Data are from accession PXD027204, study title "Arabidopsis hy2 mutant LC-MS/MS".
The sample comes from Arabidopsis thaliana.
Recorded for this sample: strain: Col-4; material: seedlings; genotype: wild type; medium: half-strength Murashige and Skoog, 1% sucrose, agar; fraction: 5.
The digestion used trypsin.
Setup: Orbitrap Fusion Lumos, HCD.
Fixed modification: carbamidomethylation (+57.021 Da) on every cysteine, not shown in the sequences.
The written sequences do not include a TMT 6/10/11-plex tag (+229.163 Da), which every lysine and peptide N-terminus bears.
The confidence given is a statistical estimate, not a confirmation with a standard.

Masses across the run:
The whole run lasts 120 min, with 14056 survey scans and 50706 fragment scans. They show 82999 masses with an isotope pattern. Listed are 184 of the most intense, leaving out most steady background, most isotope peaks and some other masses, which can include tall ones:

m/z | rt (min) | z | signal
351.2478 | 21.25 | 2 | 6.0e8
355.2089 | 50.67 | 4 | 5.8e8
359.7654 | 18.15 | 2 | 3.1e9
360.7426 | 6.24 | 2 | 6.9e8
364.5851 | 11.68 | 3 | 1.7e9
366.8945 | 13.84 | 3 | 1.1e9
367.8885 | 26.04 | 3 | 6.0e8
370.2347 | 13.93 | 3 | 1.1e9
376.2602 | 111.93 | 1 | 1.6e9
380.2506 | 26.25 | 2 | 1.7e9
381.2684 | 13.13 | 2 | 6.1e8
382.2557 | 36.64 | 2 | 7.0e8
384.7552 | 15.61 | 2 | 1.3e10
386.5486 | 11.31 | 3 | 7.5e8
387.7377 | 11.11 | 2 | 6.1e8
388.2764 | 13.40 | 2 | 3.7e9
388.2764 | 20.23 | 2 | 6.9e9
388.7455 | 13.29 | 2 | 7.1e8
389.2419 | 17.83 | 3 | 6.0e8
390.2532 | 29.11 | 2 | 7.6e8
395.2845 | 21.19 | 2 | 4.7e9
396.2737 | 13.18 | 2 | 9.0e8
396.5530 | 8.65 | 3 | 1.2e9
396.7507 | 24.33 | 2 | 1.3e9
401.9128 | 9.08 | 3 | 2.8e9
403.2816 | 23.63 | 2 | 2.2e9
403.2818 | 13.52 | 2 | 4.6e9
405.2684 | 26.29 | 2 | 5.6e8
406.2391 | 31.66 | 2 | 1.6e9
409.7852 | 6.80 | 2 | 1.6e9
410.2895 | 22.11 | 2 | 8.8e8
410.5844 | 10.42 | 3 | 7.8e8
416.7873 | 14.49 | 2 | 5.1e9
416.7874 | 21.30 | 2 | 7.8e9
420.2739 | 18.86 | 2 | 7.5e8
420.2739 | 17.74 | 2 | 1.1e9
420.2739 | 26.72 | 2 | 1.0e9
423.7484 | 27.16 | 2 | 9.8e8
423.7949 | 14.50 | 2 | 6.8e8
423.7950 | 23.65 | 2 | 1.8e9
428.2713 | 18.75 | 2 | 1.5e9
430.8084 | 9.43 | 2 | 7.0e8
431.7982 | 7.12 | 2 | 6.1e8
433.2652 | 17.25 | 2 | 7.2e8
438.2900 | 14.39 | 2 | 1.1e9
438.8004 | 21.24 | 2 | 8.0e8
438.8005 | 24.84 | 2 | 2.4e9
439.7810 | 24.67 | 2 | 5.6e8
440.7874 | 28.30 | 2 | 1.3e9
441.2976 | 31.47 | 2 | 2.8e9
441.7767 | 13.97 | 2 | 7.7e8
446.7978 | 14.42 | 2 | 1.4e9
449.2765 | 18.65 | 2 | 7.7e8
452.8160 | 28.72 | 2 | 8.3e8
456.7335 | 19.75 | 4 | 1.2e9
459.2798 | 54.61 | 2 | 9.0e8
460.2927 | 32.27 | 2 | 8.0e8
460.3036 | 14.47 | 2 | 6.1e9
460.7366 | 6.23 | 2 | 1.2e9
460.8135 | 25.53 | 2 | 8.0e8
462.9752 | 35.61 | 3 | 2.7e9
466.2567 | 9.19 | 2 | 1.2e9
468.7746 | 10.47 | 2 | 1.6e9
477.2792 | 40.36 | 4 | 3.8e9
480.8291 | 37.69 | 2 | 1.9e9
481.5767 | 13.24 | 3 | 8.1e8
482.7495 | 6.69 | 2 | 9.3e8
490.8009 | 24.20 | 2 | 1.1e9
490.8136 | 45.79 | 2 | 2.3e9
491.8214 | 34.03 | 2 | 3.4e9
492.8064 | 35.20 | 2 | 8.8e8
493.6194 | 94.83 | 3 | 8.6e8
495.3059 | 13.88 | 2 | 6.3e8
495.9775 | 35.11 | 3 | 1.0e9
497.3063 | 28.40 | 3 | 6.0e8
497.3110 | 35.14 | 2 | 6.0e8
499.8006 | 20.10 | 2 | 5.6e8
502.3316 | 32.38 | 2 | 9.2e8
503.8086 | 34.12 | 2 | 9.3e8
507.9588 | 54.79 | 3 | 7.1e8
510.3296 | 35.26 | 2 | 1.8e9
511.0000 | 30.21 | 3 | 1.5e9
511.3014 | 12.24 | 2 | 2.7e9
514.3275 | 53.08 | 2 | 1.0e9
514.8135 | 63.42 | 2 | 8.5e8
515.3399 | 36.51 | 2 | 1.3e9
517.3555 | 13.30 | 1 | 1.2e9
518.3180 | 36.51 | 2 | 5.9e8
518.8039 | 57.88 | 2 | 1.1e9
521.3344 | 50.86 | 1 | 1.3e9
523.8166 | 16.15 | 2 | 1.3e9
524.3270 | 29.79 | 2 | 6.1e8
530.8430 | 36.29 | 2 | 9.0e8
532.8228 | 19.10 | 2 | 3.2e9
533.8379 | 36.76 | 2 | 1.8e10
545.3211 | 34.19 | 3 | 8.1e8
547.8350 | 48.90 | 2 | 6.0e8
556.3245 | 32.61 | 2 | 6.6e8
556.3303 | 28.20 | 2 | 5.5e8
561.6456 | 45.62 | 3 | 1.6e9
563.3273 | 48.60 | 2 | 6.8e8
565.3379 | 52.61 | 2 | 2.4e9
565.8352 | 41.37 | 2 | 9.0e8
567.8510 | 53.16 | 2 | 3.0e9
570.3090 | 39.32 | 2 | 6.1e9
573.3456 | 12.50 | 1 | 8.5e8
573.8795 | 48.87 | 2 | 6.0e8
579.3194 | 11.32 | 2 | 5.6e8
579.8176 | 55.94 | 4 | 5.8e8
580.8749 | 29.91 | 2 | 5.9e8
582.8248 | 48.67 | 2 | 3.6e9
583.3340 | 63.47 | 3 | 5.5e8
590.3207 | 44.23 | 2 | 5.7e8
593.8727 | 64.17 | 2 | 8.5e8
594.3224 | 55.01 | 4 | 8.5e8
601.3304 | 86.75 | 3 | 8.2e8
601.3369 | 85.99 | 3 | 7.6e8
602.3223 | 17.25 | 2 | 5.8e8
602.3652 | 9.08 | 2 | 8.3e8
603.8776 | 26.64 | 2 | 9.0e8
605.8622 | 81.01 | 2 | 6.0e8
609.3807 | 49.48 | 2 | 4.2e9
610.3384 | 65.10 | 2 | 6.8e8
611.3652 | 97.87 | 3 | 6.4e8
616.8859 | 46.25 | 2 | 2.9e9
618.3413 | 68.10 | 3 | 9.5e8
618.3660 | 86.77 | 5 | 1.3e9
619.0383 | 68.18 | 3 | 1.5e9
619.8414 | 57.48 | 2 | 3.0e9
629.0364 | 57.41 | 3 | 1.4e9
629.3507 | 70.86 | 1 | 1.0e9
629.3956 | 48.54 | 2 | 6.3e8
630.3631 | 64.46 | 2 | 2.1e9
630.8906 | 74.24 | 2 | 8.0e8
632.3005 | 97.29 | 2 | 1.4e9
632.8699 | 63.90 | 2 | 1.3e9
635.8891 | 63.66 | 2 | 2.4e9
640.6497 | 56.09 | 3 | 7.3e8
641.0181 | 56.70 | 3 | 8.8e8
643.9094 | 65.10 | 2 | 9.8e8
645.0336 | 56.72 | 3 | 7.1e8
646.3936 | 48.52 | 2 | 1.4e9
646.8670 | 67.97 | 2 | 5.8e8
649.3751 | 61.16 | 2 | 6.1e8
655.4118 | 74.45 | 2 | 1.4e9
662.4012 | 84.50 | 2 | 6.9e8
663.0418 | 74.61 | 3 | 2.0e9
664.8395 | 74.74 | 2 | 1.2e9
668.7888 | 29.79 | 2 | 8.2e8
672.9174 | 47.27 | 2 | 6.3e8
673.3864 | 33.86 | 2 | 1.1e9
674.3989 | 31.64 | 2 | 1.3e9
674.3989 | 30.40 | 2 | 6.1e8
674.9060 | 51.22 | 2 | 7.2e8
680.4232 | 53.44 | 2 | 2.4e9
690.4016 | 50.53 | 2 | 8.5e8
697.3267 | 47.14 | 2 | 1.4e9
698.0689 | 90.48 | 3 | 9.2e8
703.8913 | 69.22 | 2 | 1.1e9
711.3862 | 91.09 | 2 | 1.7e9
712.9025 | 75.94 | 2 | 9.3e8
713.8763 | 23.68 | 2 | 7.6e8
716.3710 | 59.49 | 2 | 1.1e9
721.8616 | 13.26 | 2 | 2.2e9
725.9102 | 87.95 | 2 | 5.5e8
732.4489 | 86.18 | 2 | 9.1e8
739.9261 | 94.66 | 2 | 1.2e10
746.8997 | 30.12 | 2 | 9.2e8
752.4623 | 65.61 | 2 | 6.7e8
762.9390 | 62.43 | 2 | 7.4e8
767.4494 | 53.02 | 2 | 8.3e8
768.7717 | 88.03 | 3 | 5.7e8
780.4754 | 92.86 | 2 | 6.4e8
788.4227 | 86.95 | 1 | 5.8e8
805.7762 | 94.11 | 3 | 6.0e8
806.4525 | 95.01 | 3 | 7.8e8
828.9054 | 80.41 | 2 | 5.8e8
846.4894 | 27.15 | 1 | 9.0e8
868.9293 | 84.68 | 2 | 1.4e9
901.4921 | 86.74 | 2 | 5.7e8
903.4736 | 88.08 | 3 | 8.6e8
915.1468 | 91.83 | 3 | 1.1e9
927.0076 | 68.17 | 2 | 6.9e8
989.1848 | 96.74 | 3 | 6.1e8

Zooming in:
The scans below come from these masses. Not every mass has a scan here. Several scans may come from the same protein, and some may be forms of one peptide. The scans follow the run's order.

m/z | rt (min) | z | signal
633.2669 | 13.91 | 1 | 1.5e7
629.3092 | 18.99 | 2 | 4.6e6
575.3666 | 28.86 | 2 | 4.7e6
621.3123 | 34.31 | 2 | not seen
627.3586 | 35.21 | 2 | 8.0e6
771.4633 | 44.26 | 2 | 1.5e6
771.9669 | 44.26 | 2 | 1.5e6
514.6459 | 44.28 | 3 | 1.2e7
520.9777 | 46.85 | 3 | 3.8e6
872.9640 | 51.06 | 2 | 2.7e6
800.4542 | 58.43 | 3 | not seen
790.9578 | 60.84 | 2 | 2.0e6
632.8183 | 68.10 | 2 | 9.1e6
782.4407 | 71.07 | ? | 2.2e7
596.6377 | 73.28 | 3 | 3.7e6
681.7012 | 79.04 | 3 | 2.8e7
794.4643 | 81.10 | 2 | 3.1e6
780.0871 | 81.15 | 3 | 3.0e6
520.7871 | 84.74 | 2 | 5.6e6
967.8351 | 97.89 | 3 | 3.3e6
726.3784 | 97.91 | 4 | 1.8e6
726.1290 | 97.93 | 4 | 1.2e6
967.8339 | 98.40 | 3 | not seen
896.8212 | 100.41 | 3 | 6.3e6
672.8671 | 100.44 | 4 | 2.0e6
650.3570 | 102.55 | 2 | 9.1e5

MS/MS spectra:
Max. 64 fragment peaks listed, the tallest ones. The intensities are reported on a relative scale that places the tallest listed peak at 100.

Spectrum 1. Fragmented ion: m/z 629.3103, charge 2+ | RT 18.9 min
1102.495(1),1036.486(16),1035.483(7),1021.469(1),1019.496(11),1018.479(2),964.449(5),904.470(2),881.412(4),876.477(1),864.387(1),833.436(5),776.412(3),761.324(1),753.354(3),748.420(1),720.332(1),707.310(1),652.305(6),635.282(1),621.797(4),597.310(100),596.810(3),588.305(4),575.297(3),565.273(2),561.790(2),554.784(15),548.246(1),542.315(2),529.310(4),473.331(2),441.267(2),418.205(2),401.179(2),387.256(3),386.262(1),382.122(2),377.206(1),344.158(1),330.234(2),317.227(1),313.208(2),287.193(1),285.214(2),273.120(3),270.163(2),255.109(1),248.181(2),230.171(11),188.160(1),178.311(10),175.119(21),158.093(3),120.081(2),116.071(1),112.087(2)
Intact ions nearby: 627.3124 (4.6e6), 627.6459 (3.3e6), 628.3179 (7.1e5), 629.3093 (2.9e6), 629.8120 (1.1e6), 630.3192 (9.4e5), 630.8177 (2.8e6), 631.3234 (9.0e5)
Best match: M[Oxidation]QTSFGADR
Match confidence: 0.99
Matched peaks: 175.12 (y_1), 418.21 (y_4), 565.27 (y_5), 652.31 (y_6), 753.35 (y_7), 881.41 (y_8), 377.21 (b_1), 158.09 (y_1-NH3), 273.12 (y_2-NH3), 344.16 (y_3-NH3), 401.18 (y_4-NH3), 548.25 (y_5-NH3), 635.28 (y_6-NH3), 864.39 (y_8-NH3), 441.27 (b_2-CH4SO), 542.32 (b_3-CH4SO), 588.31 (b_3-H2O), 776.41 (b_5-CH4SO), 833.44 (b_6-CH4SO), 904.47 (b_7-CH4SO), 1019.50 (b_8-CH4SO), 597.31 (p-CH4SO^2+), 112.09 (imm. R-NH3), 120.08 (imm. F), 230.17 (intact tag)

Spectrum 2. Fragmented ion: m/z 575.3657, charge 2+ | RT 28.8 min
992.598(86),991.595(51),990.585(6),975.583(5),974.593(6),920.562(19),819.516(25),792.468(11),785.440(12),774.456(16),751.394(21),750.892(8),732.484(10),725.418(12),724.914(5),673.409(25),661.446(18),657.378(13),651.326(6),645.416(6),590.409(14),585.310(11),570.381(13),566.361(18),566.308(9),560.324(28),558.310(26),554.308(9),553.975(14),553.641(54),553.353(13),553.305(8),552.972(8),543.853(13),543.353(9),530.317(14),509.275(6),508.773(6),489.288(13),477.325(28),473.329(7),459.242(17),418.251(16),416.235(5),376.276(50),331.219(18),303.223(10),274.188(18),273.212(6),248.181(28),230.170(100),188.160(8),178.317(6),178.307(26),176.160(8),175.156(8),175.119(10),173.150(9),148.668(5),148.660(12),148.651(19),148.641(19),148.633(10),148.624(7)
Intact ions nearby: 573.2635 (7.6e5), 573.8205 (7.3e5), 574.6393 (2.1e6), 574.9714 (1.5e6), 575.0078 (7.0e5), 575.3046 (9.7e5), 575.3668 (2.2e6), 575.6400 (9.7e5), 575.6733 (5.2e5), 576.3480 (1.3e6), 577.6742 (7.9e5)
Best match: TSAALTK
Match confidence: 0.99
Matched peaks: 376.28 (y_1), 477.33 (y_2), 590.41 (y_3), 661.45 (y_4), 732.48 (y_5), 819.52 (y_6), 331.22 (b_1), 418.25 (b_2), 489.29 (b_3), 560.32 (b_4), 673.41 (b_5), 774.46 (b_6), 303.22 (a_1), 645.42 (a_5), 566.36 (p-H2O^2+), 230.17 (intact tag)

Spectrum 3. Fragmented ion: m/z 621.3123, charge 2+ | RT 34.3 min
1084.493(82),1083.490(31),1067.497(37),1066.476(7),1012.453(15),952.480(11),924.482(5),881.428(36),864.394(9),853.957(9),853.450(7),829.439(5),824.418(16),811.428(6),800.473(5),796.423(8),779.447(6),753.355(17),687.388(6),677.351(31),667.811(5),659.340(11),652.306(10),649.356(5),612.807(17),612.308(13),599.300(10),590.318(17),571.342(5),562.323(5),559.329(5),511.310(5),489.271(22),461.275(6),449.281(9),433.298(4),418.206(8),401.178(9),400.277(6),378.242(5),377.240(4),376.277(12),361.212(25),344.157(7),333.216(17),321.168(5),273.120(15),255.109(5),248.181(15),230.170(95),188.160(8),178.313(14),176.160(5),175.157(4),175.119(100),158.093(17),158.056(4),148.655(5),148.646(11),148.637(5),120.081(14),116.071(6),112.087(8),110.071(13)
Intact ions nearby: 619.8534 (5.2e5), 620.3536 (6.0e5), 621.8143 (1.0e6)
Relative to scan 1, this peptide measures about 16.00 Da lighter. Shared peaks include scan 1's y_1, y_4, y_6 and y_7. Shifted by that mass: scan 1's b_1 to 361.21.
Best match: MQTSFGADR
Match confidence: 0.99
Matched peaks: 175.12 (y_1), 418.21 (y_4), 652.31 (y_6), 753.36 (y_7), 361.21 (b_1), 489.27 (b_2), 590.32 (b_3), 677.35 (b_4), 824.42 (b_5), 952.48 (b_7), 1067.50 (b_8), 158.09 (y_1-NH3), 273.12 (y_2-NH3), 344.16 (y_3-NH3), 401.18 (y_4-NH3), 864.39 (y_8-NH3), 659.34 (b_4-H2O), 333.22 (a_1), 461.28 (a_2), 562.32 (a_3), 649.36 (a_4), 796.42 (a_5), 924.48 (a_7), 612.31 (p-H2O^2+), 112.09 (imm. R-NH3), 120.08 (imm. F), 230.17 (intact tag), 612.81 (p-H2O^2+ isotope)

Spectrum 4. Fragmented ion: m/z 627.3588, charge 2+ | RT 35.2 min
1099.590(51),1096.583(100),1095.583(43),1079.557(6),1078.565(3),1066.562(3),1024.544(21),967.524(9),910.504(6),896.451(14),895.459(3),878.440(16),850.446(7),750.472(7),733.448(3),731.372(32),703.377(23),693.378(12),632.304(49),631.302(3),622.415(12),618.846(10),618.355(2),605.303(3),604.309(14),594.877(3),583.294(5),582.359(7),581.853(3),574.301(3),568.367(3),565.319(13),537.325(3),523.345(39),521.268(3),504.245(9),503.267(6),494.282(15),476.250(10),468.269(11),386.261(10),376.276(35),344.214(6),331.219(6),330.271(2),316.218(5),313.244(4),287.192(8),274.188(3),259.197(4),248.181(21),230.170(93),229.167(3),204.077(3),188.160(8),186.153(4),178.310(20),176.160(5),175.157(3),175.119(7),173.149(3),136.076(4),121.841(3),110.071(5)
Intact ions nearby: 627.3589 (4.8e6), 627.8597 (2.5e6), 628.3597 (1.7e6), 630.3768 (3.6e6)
Best match: GGCQVFK
Match confidence: 0.99
Matched peaks: 376.28 (y_1), 523.35 (y_2), 622.42 (y_3), 750.47 (y_4), 910.50 (y_5), 967.52 (y_6), 287.19 (b_1), 344.21 (b_2), 504.25 (b_3), 632.30 (b_4), 731.37 (b_5), 878.44 (b_6), 733.45 (y_4-NH3), 259.20 (a_1), 316.22 (a_2), 476.25 (a_3), 604.31 (a_4), 703.38 (a_5), 850.45 (a_6), 618.36 (p-H2O^2+), 618.85 (p-NH3^2+), 230.17 (intact tag)

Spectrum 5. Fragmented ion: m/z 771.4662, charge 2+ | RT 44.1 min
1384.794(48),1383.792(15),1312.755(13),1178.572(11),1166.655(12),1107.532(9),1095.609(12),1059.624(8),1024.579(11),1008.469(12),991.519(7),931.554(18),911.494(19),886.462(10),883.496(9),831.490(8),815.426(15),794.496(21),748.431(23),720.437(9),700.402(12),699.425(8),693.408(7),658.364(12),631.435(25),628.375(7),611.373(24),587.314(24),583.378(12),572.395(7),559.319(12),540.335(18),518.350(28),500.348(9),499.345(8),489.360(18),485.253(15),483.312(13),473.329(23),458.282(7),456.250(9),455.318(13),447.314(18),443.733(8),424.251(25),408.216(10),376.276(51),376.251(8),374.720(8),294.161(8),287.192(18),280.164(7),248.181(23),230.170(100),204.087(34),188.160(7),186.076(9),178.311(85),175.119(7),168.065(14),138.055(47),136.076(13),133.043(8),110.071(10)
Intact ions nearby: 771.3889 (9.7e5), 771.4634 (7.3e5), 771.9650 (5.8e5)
Best match: GPVGAHYLAAK
Match confidence: 0.99
Matched peaks: 376.28 (y_1), 447.31 (y_2), 518.35 (y_3), 631.44 (y_4), 794.50 (y_5), 931.55 (y_6), 1059.62 (y_8), 628.38 (y_10^2+), 287.19 (b_1), 483.31 (b_3), 540.34 (b_4), 611.37 (b_5), 748.43 (b_6), 374.72 (b_6^2+), 911.49 (b_7), 456.25 (b_7^2+), 1024.58 (b_8), 1095.61 (b_9), 1166.66 (b_10), 455.32 (a_3), 583.38 (a_5), 720.44 (a_6), 883.50 (a_7), 485.25 (int. AHYL), 110.07 (imm. H), 136.08 (imm. Y), 230.17 (intact tag)

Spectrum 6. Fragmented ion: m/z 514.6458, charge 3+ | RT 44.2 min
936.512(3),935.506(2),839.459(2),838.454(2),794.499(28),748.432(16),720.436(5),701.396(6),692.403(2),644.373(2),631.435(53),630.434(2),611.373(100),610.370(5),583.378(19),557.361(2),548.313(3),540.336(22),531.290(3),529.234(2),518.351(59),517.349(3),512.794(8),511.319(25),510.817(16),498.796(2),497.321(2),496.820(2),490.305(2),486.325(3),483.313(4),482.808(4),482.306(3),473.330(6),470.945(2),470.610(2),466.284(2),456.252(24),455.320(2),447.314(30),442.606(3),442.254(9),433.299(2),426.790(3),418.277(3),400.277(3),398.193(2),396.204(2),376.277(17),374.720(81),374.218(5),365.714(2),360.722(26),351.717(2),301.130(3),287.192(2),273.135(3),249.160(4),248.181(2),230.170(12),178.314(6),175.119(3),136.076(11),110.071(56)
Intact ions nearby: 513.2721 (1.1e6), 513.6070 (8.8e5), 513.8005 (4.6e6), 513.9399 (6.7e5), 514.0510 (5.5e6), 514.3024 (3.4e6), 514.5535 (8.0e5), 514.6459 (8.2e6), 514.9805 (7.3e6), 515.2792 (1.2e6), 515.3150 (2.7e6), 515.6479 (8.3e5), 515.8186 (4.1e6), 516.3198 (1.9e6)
The same neutral mass as scan 5, at another charge and at about the same time. Shared peaks include scan 5's b_6, b_6^2+, b_7^2+, y_1, y_2, y_3, y_4 and y_5.
Best match: GPVGAHYLAAK
Match confidence: 0.99
Matched peaks: 376.28 (y_1), 447.31 (y_2), 518.35 (y_3), 631.44 (y_4), 794.50 (y_5), 466.28 (y_6^2+), 287.19 (b_1), 483.31 (b_3), 540.34 (b_4), 611.37 (b_5), 748.43 (b_6), 374.72 (b_6^2+), 456.25 (b_7^2+), 512.79 (b_8^2+), 548.31 (b_9^2+), 365.71 (b_6-H2O^2+), 455.32 (a_3), 583.38 (a_5), 720.44 (a_6), 273.14 (int. HY-CO), 301.13 (int. HY), 110.07 (imm. H), 136.08 (imm. Y), 230.17 (intact tag)

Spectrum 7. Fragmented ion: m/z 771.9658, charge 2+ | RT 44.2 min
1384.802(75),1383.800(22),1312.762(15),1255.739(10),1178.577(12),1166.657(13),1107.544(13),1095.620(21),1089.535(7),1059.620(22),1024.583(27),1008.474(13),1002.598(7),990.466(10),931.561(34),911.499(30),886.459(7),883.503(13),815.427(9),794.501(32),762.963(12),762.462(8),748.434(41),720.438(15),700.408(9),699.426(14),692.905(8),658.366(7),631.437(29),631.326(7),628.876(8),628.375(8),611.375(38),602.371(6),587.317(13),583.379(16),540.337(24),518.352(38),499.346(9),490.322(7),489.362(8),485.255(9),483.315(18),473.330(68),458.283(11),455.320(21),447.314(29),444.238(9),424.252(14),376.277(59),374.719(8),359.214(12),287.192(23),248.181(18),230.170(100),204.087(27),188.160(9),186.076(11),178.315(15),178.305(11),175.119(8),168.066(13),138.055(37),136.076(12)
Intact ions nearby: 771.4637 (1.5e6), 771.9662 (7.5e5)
Best match: GPVGAHYLAAK with an M+1 precursor
Match confidence: 0.99
Matched peaks: 376.28 (y_1), 447.31 (y_2), 518.35 (y_3), 631.44 (y_4), 794.50 (y_5), 931.56 (y_6), 1002.60 (y_7), 1059.62 (y_8), 1255.74 (y_10), 628.38 (y_10^2+), 287.19 (b_1), 483.32 (b_3), 540.34 (b_4), 611.38 (b_5), 748.43 (b_6), 374.72 (b_6^2+), 911.50 (b_7), 1024.58 (b_8), 1095.62 (b_9), 1166.66 (b_10), 455.32 (a_3), 583.38 (a_5), 720.44 (a_6), 883.50 (a_7), 762.46 (p-H2O^2+), 485.26 (int. AHYL), 136.08 (imm. Y), 230.17 (intact tag), 628.88 (y_10^2+ isotope), 762.96 (p-H2O^2+ isotope)

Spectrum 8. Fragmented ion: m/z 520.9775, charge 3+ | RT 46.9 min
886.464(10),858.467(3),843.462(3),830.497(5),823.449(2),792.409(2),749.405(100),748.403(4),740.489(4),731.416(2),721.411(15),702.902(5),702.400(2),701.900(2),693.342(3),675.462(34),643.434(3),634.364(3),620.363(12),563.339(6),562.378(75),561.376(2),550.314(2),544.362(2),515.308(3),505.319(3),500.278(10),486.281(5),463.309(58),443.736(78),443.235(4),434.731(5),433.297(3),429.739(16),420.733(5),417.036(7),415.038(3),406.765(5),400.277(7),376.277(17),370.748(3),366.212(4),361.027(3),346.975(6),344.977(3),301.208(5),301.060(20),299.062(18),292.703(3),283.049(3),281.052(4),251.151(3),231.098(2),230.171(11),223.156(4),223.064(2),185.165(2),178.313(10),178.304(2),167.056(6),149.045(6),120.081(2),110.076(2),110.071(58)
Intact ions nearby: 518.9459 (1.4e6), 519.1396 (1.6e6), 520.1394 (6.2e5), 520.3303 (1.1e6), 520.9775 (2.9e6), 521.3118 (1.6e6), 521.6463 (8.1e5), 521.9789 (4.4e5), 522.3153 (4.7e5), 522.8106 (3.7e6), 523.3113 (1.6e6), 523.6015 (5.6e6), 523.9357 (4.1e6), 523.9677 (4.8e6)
Best match: AVYGEHLVSK
Match confidence: 0.99
Matched peaks: 376.28 (y_1), 463.31 (y_2), 562.38 (y_3), 675.46 (y_4), 406.77 (y_5^2+), 301.21 (b_1), 400.28 (b_2), 563.34 (b_3), 620.36 (b_4), 749.41 (b_5), 886.46 (b_6), 443.74 (b_6^2+), 500.28 (b_7^2+), 223.16 (y_2-H2O^2+), 544.36 (y_3-H2O), 434.73 (b_6-H2O^2+), 721.41 (a_5), 858.47 (a_6), 515.31 (p-NH3^3+), 251.15 (int. HL), 110.07 (imm. H), 230.17 (intact tag)

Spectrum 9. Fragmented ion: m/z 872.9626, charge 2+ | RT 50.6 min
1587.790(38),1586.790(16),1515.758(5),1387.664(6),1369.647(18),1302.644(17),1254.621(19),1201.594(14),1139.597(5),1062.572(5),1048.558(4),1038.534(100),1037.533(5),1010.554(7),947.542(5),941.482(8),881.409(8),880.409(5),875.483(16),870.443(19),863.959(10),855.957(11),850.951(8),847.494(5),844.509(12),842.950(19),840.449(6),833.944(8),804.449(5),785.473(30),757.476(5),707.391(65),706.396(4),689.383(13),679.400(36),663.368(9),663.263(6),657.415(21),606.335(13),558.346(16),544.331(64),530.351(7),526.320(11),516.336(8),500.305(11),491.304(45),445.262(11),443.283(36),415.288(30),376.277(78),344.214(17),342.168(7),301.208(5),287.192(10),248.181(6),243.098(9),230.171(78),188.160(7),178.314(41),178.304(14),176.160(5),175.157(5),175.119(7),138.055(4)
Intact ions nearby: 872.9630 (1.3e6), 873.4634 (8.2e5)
Best match: GGVTYPAYTDDK
Match confidence: 0.99
Matched peaks: 376.28 (y_1), 491.30 (y_2), 606.34 (y_3), 870.44 (y_5), 941.48 (y_6), 1201.59 (y_8), 1302.64 (y_9), 287.19 (b_1), 344.21 (b_2), 443.28 (b_3), 544.33 (b_4), 707.39 (b_5), 804.45 (b_6), 875.48 (b_7), 1139.60 (b_9), 1254.62 (b_10), 1369.65 (b_11), 526.32 (b_4-H2O), 689.38 (b_5-H2O), 415.29 (a_3), 516.34 (a_4), 679.40 (a_5), 847.49 (a_7), 863.96 (p-H2O^2+), 663.26 (int. PAYTDD), 230.17 (intact tag)

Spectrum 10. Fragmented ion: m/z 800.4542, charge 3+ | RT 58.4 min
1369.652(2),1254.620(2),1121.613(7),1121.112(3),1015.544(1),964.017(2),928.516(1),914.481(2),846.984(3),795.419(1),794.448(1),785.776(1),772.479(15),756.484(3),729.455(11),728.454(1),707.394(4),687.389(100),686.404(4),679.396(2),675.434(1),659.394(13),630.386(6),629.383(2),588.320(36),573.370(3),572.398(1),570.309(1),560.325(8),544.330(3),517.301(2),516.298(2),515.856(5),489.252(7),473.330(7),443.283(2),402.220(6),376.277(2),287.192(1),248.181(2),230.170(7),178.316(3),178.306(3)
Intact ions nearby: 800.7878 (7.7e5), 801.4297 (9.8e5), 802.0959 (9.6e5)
Relative to scan 9, the neutral mass is about 654.43 Da heavier. The peaks in common include scan 9's b_1, b_3, b_4, b_5, b_10, b_11 and y_1.
Best match: GGVTYPAYTDDKTVPK
Match confidence: 0.90
Matched peaks: 376.28 (y_1), 473.33 (y_2), 572.40 (y_3), 515.86 (y_5^2+), 573.37 (y_6^2+), 846.98 (y_11^2+), 928.52 (y_12^2+), 287.19 (b_1), 443.28 (b_3), 544.33 (b_4), 707.39 (b_5), 1254.62 (b_10), 1369.65 (b_11), 914.48 (b_13^2+), 964.02 (b_14^2+), 679.40 (a_5), 794.45 (p-H2O^3+), 230.17 (intact tag)

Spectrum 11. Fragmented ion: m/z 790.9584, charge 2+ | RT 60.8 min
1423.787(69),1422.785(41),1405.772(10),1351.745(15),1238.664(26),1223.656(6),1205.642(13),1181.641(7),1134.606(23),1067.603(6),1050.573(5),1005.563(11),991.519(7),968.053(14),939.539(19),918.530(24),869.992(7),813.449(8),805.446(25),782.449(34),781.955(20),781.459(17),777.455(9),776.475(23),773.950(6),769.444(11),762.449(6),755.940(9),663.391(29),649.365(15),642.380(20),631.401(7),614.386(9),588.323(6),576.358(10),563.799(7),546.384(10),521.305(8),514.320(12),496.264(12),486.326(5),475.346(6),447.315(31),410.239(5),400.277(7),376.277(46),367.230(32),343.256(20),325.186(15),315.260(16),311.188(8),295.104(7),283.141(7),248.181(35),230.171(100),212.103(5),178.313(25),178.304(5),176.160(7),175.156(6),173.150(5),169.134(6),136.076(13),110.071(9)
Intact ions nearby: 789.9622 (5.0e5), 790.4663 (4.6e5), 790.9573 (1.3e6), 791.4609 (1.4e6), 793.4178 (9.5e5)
Best match: LGNQYLSEAK
Match confidence: 0.99
Matched peaks: 376.28 (y_1), 447.32 (y_2), 576.36 (y_3), 663.39 (y_4), 776.48 (y_5), 939.54 (y_6), 1067.60 (y_7), 1181.64 (y_8), 1238.66 (y_9), 343.26 (b_1), 400.28 (b_2), 514.32 (b_3), 642.38 (b_4), 805.45 (b_5), 918.53 (b_6), 1005.56 (b_7), 1134.61 (b_8), 1205.64 (b_9), 1050.57 (y_7-NH3), 315.26 (a_1), 486.33 (a_3), 614.39 (a_4), 781.96 (p-H2O^2+), 782.45 (p-NH3^2+), 136.08 (imm. Y), 230.17 (intact tag)

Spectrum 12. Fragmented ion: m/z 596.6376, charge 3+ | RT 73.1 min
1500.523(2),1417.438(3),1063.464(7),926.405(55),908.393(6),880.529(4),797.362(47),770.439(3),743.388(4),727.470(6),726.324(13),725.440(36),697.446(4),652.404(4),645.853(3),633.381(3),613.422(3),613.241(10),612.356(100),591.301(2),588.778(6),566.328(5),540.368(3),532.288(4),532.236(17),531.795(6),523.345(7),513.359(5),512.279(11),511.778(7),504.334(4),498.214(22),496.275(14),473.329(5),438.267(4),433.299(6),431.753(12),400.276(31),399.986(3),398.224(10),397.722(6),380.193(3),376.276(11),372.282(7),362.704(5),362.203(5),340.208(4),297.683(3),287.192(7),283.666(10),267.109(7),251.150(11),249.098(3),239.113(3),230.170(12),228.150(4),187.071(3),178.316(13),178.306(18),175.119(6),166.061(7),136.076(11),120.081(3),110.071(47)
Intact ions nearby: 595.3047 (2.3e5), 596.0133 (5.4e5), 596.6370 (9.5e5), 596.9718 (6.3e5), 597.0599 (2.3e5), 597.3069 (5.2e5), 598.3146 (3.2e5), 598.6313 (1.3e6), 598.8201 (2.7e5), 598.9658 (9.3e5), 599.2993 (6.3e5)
Best match: GIPDIHEAIDCYR
Match confidence: 0.99
Matched peaks: 175.12 (y_1), 498.21 (y_3), 613.24 (y_4), 726.32 (y_5), 797.36 (y_6), 926.41 (y_7), 1063.46 (y_8), 532.24 (y_8^2+), 588.78 (y_9^2+), 287.19 (b_1), 400.28 (b_2), 612.36 (b_4), 725.44 (b_5), 431.75 (b_6^2+), 496.28 (b_7^2+), 531.80 (b_8^2+), 645.85 (b_10^2+), 908.39 (y_7-H2O), 372.28 (a_2), 697.45 (a_5), 239.11 (int. HE-CO), 249.10 (int. HE-H2O), 251.15 (int. IH), 267.11 (int. HE), 380.19 (int. IHE), 110.07 (imm. H), 136.08 (imm. Y), 230.17 (intact tag)

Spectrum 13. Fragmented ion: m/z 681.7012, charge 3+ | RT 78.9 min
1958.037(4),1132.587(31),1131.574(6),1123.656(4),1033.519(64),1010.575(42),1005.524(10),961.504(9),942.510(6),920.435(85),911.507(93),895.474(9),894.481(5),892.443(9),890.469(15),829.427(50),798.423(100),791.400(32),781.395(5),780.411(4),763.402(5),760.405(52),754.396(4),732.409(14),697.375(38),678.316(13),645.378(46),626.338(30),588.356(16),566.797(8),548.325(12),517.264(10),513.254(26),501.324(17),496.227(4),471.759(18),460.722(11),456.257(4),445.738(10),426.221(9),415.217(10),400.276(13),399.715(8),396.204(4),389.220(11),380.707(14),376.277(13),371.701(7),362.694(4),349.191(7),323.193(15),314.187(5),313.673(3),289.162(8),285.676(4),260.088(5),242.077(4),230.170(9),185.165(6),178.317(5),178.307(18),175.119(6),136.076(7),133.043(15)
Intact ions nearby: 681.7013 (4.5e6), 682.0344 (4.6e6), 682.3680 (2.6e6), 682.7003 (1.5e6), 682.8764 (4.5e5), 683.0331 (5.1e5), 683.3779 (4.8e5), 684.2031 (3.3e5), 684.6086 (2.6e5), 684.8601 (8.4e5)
Best match: AVTSGDCLVITALSHNR
Match confidence: 0.99
Matched peaks: 175.12 (y_1), 289.16 (y_2), 426.22 (y_3), 513.25 (y_4), 626.34 (y_5), 313.67 (y_5^2+), 697.38 (y_6), 349.19 (y_6^2+), 798.42 (y_7), 399.72 (y_7^2+), 911.51 (y_8), 456.26 (y_8^2+), 1010.58 (y_9), 1123.66 (y_10), 400.28 (b_2), 501.32 (b_3), 588.36 (b_4), 645.38 (b_5), 760.41 (b_6), 920.44 (b_7), 1033.52 (b_8), 1132.59 (b_9), 496.23 (y_4-NH3), 780.41 (y_7-H2O), 781.40 (y_7-NH3), 894.48 (y_8-NH3), 892.44 (a_7), 1005.52 (a_8), 242.08 (int. SGD-H2O), 260.09 (int. SGD), 133.04 (imm. C(cam)), 230.17 (intact tag)
Likely also present: MMEGIVATSYSPGDK, charge 3, m/z 682.02; its peaks: 376.28 (y_1), 548.33 (y_3), 678.32 (b_4), 732.41 (y_5), 791.40 (b_5), 890.47 (b_6), 895.47 (y_6), 961.50 (b_7)

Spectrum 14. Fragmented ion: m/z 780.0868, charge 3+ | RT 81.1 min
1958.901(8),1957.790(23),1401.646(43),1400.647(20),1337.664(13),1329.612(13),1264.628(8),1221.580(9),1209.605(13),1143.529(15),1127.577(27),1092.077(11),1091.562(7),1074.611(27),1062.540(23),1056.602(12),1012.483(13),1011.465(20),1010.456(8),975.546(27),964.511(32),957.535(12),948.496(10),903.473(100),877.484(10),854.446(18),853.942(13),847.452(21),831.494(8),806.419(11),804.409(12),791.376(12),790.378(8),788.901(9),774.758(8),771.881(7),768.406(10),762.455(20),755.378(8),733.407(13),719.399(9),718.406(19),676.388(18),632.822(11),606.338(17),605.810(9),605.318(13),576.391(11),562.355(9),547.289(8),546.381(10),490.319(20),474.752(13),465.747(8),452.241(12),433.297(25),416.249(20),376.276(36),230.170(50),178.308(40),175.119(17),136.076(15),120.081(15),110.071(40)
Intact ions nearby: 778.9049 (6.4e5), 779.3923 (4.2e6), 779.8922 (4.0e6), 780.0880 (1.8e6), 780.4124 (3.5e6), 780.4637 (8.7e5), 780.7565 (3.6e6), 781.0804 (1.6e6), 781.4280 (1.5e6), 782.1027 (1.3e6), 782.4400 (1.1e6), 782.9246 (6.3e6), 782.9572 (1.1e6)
Best match: FNNLIGSVHYSDGETVK
Match confidence: 0.99
Matched peaks: 376.28 (y_1), 576.39 (y_3), 762.46 (y_5), 877.48 (y_6), 964.51 (y_7), 1127.58 (y_8), 1264.63 (y_9), 632.82 (y_9^2+), 605.32 (b_3), 718.41 (b_4), 831.49 (b_5), 975.55 (b_7), 1074.61 (b_8), 606.34 (b_9^2+), 788.90 (b_12^2+), 957.54 (b_7-H2O), 1056.60 (b_8-H2O), 110.07 (imm. H), 120.08 (imm. F), 136.08 (imm. Y), 230.17 (intact tag)

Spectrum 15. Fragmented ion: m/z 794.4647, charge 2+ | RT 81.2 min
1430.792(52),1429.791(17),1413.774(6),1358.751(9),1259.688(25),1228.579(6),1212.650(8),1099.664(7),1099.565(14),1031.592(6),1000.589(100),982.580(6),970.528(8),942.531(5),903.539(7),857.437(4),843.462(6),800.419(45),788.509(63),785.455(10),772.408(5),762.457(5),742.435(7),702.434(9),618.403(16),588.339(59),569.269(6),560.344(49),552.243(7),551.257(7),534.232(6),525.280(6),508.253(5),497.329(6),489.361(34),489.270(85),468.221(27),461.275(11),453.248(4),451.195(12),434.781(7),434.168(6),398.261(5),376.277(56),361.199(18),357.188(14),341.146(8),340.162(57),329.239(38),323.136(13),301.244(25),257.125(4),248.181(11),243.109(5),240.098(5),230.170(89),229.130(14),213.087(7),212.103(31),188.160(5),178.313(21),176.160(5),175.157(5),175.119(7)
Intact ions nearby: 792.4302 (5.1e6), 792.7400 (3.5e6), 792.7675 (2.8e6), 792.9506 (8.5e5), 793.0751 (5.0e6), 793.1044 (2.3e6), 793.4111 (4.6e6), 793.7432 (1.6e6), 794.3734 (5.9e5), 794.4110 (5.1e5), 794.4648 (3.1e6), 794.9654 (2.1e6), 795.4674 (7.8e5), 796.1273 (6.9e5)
Best match: VCVPDGLELK
Match confidence: 0.99
Matched peaks: 376.28 (y_1), 489.36 (y_2), 618.40 (y_3), 788.51 (y_5), 903.54 (y_6), 1000.59 (y_7), 1099.66 (y_8), 1259.69 (y_9), 329.24 (b_1), 489.27 (b_2), 588.34 (b_3), 800.42 (b_5), 857.44 (b_6), 970.53 (b_7), 1099.57 (b_8), 1212.65 (b_9), 982.58 (y_7-H2O), 301.24 (a_1), 461.28 (a_2), 560.34 (a_3), 942.53 (a_7), 785.46 (p-H2O^2+), 213.09 (int. PD), 230.17 (intact tag)

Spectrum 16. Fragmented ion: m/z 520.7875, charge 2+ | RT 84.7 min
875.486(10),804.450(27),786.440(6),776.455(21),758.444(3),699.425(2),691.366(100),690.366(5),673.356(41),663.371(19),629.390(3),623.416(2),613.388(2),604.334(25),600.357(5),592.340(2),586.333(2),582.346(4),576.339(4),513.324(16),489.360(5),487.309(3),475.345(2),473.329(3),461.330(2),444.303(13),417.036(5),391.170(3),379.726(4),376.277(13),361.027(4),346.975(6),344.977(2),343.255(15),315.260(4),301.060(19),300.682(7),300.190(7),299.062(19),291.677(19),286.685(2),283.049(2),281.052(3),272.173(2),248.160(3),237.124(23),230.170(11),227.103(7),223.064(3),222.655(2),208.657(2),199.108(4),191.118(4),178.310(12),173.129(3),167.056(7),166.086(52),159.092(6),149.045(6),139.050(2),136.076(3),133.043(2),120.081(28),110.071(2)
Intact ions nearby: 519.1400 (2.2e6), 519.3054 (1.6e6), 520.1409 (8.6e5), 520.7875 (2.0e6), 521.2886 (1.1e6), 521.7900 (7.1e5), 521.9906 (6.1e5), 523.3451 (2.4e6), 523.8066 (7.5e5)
Best match: ITCSIAF
Match confidence: 0.98
Matched peaks: 166.09 (y_1), 237.12 (y_2), 343.26 (b_1), 444.30 (b_2), 604.33 (b_3), 691.37 (b_4), 804.45 (b_5), 875.49 (b_6), 673.36 (b_4-H2O), 786.44 (b_5-H2O), 315.26 (a_1), 576.34 (a_3), 663.37 (a_4), 776.46 (a_5), 120.08 (imm. F), 133.04 (imm. C(cam)), 230.17 (intact tag)

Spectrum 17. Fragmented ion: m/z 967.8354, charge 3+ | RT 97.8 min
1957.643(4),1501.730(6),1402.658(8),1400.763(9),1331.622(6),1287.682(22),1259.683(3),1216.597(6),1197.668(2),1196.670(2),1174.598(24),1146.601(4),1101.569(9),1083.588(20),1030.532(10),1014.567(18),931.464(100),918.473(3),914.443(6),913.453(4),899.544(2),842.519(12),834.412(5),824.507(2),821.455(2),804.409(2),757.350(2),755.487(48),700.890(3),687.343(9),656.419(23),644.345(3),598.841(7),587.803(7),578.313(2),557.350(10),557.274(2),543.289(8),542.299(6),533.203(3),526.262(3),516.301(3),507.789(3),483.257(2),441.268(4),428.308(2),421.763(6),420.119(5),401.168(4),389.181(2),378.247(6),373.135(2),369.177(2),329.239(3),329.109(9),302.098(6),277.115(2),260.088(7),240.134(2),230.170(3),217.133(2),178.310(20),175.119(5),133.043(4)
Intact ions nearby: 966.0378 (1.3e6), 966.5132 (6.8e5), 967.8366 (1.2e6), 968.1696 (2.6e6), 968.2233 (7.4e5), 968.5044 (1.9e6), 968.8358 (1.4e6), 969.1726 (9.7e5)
Best match: VVEVVSGDCLIVADDAVPFGSPAAER
Match confidence: 0.99
Matched peaks: 175.12 (y_1), 543.29 (y_5), 687.34 (y_7), 834.41 (y_8), 931.46 (y_9), 1030.53 (y_10), 1101.57 (y_11), 1216.60 (y_12), 1331.62 (y_13), 1402.66 (y_14), 1501.73 (y_15), 329.24 (b_1), 428.31 (b_2), 557.35 (b_3), 656.42 (b_4), 755.49 (b_5), 842.52 (b_6), 899.54 (b_7), 1014.57 (b_8), 1174.60 (b_9), 1287.68 (b_10), 1400.76 (b_11), 526.26 (y_5-NH3), 913.45 (y_9-H2O), 914.44 (y_9-NH3), 824.51 (b_6-H2O), 1146.60 (a_9), 1259.68 (a_10), 240.13 (int. PAA), 260.09 (int. SGD), 302.10 (int. ADD), 369.18 (int. PAAE), 373.14 (int. ADDA), 389.18 (int. PFGS), 401.17 (int. VADD), 420.12 (int. SGDC), 557.27 (int. PFGSPA), 133.04 (imm. C(cam)), 230.17 (intact tag)

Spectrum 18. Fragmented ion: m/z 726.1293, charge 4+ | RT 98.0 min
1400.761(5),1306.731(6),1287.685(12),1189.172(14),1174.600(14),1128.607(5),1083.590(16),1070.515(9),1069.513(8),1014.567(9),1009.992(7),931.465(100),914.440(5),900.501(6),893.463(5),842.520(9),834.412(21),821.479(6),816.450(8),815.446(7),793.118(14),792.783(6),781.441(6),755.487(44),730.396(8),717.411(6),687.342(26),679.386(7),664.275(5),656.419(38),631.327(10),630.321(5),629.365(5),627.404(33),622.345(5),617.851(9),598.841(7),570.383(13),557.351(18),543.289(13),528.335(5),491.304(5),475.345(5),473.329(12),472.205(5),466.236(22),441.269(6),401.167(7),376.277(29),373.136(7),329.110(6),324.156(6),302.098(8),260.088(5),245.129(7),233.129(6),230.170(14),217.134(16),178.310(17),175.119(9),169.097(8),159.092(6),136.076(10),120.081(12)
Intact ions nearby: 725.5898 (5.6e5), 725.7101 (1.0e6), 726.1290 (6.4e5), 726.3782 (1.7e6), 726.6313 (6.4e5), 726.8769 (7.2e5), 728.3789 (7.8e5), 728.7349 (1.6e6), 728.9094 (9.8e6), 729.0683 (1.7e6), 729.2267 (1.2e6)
The same neutral mass as scan 17, at another charge and at about the same time. The peaks in common include that scan's b_9, b_10, b_11, y_1, y_5, y_7, y_8 and y_9.
Best match: VVEVVSGDCLIVADDAVPFGSPAAER
Match confidence: 0.99
Matched peaks: 175.12 (y_1), 543.29 (y_5), 630.32 (y_6), 687.34 (y_7), 834.41 (y_8), 931.47 (y_9), 466.24 (y_9^2+), 557.35 (b_3), 656.42 (b_4), 755.49 (b_5), 842.52 (b_6), 1014.57 (b_8), 1174.60 (b_9), 1287.69 (b_10), 1400.76 (b_11), 914.44 (y_9-NH3), 169.10 (int. PA), 217.13 (int. PF-CO), 245.13 (int. PF), 260.09 (int. SGD), 302.10 (int. ADD), 373.14 (int. ADDA), 401.17 (int. VADD), 120.08 (imm. F), 230.17 (intact tag)
Likely also present: GTGADVIGLDWTVDMADGR, charge 3, m/z 726.70; its peaks: 631.33 (b_5), 664.28 (y_6), 730.40 (b_6), 900.50 (b_8), 1128.61 (b_10)

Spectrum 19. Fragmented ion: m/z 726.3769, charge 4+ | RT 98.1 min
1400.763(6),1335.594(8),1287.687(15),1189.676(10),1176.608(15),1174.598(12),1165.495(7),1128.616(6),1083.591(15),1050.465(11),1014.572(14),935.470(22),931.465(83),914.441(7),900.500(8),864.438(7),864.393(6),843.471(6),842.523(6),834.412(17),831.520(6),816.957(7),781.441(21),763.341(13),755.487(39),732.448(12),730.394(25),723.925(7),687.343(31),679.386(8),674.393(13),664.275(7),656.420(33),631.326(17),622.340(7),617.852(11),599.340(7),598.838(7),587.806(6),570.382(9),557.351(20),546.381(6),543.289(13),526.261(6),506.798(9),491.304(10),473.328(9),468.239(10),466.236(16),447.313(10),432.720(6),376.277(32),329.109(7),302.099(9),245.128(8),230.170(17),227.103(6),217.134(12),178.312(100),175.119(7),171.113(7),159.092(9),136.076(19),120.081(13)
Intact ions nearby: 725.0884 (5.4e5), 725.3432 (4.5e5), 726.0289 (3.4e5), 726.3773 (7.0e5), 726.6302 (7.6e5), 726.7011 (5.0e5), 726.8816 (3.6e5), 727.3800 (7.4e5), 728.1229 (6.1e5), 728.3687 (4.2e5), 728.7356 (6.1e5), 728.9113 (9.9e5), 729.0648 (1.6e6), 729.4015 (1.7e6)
Best match: VVEVVSGDCLIVADDAVPFGSPAAER with an M+1 precursor
Match confidence: 0.99
Matched peaks: 175.12 (y_1), 543.29 (y_5), 687.34 (y_7), 834.41 (y_8), 931.47 (y_9), 466.24 (y_9^2+), 557.35 (b_3), 656.42 (b_4), 755.49 (b_5), 842.52 (b_6), 1014.57 (b_8), 1174.60 (b_9), 1287.69 (b_10), 1400.76 (b_11), 526.26 (y_5-NH3), 914.44 (y_9-NH3), 935.47 (y_18-H2O^2+), 302.10 (int. ADD), 120.08 (imm. F), 230.17 (intact tag)

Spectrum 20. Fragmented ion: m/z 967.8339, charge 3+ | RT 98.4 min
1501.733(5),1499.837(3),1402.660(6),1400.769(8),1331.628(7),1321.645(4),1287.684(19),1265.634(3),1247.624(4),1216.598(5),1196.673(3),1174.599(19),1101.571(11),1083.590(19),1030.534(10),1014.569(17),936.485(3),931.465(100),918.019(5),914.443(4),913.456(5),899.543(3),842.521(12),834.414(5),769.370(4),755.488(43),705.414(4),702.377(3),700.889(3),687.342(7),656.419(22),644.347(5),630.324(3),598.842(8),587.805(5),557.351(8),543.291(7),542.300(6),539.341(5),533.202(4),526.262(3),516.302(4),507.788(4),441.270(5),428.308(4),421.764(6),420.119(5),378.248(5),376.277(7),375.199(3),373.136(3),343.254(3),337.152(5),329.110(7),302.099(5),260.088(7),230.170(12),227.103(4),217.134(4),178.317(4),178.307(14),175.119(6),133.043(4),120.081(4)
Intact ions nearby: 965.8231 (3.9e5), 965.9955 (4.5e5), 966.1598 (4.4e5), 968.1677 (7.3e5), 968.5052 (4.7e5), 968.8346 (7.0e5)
The same precursor as scan 17. The peaks in common include that scan's y_8, y_9, y_10, y_11, y_12, y_13, y_14 and y_15.
Best match: VVEVVSGDCLIVADDAVPFGSPAAER
Match confidence: 0.99
Matched peaks: 175.12 (y_1), 375.20 (y_3), 543.29 (y_5), 630.32 (y_6), 687.34 (y_7), 834.41 (y_8), 931.47 (y_9), 1030.53 (y_10), 1101.57 (y_11), 1216.60 (y_12), 1331.63 (y_13), 1402.66 (y_14), 1501.73 (y_15), 428.31 (b_2), 557.35 (b_3), 656.42 (b_4), 755.49 (b_5), 842.52 (b_6), 899.54 (b_7), 1014.57 (b_8), 1174.60 (b_9), 1287.68 (b_10), 1400.77 (b_11), 1499.84 (b_12), 526.26 (y_5-NH3), 913.46 (y_9-H2O), 914.44 (y_9-NH3), 539.34 (b_3-H2O), 260.09 (int. SGD), 302.10 (int. ADD), 373.14 (int. ADDA), 420.12 (int. SGDC), 120.08 (imm. F), 133.04 (imm. C(cam)), 230.17 (intact tag)

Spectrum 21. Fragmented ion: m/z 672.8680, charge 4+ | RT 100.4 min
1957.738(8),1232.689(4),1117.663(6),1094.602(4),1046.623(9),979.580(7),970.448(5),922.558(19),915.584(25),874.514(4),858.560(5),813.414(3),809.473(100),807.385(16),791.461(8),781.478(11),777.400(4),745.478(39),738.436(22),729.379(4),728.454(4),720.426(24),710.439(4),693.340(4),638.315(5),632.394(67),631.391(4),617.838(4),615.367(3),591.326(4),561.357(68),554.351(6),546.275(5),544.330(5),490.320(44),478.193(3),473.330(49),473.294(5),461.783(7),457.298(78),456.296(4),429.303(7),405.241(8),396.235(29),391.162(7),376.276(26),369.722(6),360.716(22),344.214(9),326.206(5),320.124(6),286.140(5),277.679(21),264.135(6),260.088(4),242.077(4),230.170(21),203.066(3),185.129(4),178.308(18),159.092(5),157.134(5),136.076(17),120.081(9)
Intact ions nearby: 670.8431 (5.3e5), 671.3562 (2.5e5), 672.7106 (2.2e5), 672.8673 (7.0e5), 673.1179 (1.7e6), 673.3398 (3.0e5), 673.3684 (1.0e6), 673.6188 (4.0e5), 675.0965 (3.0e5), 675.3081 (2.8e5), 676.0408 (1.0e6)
Best match: NLPPSAIGDSAGFDAMGLLAANK
Match confidence: 0.99
Matched peaks: 376.28 (y_1), 490.32 (y_2), 561.36 (y_3), 632.39 (y_4), 745.48 (y_5), 858.56 (y_6), 915.58 (y_7), 1046.62 (y_8), 1117.66 (y_9), 1232.69 (y_10), 344.21 (b_1), 457.30 (b_2), 554.35 (b_3), 738.44 (b_5), 809.47 (b_6), 922.56 (b_7), 979.58 (b_8), 1094.60 (b_9), 473.29 (y_2-NH3), 544.33 (y_3-NH3), 615.37 (y_4-NH3), 728.45 (y_5-NH3), 720.43 (b_5-H2O), 791.46 (b_6-H2O), 429.30 (a_2), 710.44 (a_5), 781.48 (a_6), 157.13 (int. AI-CO), 185.13 (int. AI), 203.07 (int. DS), 242.08 (int. GDS-H2O), 260.09 (int. GDS), 286.14 (int. IGD), 320.12 (int. GFD), 391.16 (int. AGFD), 120.08 (imm. F), 230.17 (intact tag)

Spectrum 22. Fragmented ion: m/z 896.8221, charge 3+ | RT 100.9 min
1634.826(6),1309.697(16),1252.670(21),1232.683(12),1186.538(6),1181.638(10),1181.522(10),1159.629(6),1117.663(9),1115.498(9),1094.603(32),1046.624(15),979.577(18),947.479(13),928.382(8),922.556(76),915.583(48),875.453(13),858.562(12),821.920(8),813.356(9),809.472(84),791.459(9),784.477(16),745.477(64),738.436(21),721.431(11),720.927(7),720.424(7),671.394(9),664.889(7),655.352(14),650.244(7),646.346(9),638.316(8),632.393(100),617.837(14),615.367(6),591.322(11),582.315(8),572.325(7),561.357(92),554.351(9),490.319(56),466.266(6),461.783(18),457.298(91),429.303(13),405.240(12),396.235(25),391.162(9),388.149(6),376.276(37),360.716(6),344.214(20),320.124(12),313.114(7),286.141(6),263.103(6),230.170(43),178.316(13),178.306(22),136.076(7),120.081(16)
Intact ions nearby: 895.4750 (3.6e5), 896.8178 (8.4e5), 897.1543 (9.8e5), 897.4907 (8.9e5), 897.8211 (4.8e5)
Same neutral mass as scan 21, at another charge and at about the same time. Recurring here: scan 21's y_3, y_4, y_5, y_6, y_7, y_8, y_9 and y_10.
Best match: NLPPSAIGDSAGFDAMGLLAANK
Match confidence: 0.99
Matched peaks: 376.28 (y_1), 490.32 (y_2), 561.36 (y_3), 632.39 (y_4), 745.48 (y_5), 858.56 (y_6), 915.58 (y_7), 1046.62 (y_8), 1117.66 (y_9), 1232.68 (y_10), 344.21 (b_1), 457.30 (b_2), 554.35 (b_3), 738.44 (b_5), 809.47 (b_6), 922.56 (b_7), 979.58 (b_8), 1094.60 (b_9), 1181.64 (b_10), 1252.67 (b_11), 1309.70 (b_12), 615.37 (y_4-NH3), 720.42 (b_5-H2O), 791.46 (b_6-H2O), 429.30 (a_2), 263.10 (int. FD), 286.14 (int. IGD), 320.12 (int. GFD), 391.16 (int. AGFD), 466.27 (int. PPSAI), 120.08 (imm. F), 230.17 (intact tag)

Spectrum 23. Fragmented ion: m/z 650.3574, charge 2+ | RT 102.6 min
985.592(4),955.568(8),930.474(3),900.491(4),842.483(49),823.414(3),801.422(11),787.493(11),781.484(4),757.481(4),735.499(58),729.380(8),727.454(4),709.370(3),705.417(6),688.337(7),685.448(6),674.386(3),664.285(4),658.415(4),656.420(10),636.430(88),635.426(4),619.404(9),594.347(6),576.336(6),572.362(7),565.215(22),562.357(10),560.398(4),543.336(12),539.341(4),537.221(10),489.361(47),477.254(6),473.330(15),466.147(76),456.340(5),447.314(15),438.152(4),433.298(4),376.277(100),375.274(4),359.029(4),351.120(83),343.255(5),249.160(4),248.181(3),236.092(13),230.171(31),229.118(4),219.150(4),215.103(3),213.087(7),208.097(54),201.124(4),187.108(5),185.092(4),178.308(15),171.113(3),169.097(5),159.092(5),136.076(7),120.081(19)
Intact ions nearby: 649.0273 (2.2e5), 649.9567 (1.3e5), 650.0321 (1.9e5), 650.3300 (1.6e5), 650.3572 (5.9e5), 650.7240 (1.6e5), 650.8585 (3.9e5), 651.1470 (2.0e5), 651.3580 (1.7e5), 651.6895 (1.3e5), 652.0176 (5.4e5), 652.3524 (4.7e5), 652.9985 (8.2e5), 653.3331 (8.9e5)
Best match: none found

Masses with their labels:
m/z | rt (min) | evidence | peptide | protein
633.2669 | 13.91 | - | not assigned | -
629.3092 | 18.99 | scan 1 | M[Oxidation]QTSFGADR | TSN1
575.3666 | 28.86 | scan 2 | TSAALTK | G6PD2 (or a close relative)
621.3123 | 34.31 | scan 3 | MQTSFGADR | TSN1
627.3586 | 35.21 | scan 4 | GGCQVFK | 2ODDC23.1
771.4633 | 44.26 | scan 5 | GPVGAHYLAAK | G6PD2 (or a close relative)
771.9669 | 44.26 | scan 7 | GPVGAHYLAAK with an M+1 precursor | G6PD2 (or a close relative)
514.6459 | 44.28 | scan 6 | GPVGAHYLAAK | G6PD2 (or a close relative)
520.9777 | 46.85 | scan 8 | AVYGEHLVSK | 2ODDC23.1
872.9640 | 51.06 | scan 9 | GGVTYPAYTDDK | G6PD2
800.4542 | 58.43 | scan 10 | GGVTYPAYTDDKTVPK | G6PD2
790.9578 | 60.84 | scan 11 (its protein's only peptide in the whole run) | LGNQYLSEAK | Methyltransferase type 11 domain-containing protein (A0A178VRB6) (rests on one peptide)
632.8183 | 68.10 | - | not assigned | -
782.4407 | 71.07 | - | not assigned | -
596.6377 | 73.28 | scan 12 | GIPDIHEAIDCYR | 2ODDC23.1
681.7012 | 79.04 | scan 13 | AVTSGDCLVITALSHNR | TSN1
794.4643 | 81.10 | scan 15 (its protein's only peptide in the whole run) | VCVPDGLELK | DELTA-ADR (rests on one peptide)
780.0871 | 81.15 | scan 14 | FNNLIGSVHYSDGETVK | TSN1
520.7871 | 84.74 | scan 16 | ITCSIAF | TSN1
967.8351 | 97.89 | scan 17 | VVEVVSGDCLIVADDAVPFGSPAAER | TSN1
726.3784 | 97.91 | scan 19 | VVEVVSGDCLIVADDAVPFGSPAAER with an M+1 precursor | TSN1
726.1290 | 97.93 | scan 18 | VVEVVSGDCLIVADDAVPFGSPAAER | TSN1
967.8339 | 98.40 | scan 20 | VVEVVSGDCLIVADDAVPFGSPAAER | TSN1
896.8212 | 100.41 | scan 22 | NLPPSAIGDSAGFDAMGLLAANK | TSN1
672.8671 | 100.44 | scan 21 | NLPPSAIGDSAGFDAMGLLAANK | TSN1
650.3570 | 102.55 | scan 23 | not assigned | -

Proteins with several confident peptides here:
- Scans 1, 3, 13, 14, 16, 17, 18, 19, 20, 21 and 22: 6 peptides of Ribonuclease TUDOR 1 (TSN1, Q8VZG7). These scans cover residues 16-32, 162-184, 301-317, 384-409, 609-615 and 682-690 of its 991 residues.
- Scans 2, 5, 6, 7, 9 and 10: 4 peptides of Glucose-6-phosphate 1-dehydrogenase 2, chloroplastic (G6PD2, Q9FY99). These scans cover residues 261-267, 396-411 and 574-584 of its 596 residues. 2 of the peptides could also come from a close relative.
- Scans 4, 8 and 12: 3 peptides of Homoarginine-6-hydroxylase 2-ODD-C23.1 (2ODDC23.1, Q84MB6). These scans cover residues 102-114, 308-314 and 316-325 of its 332 residues.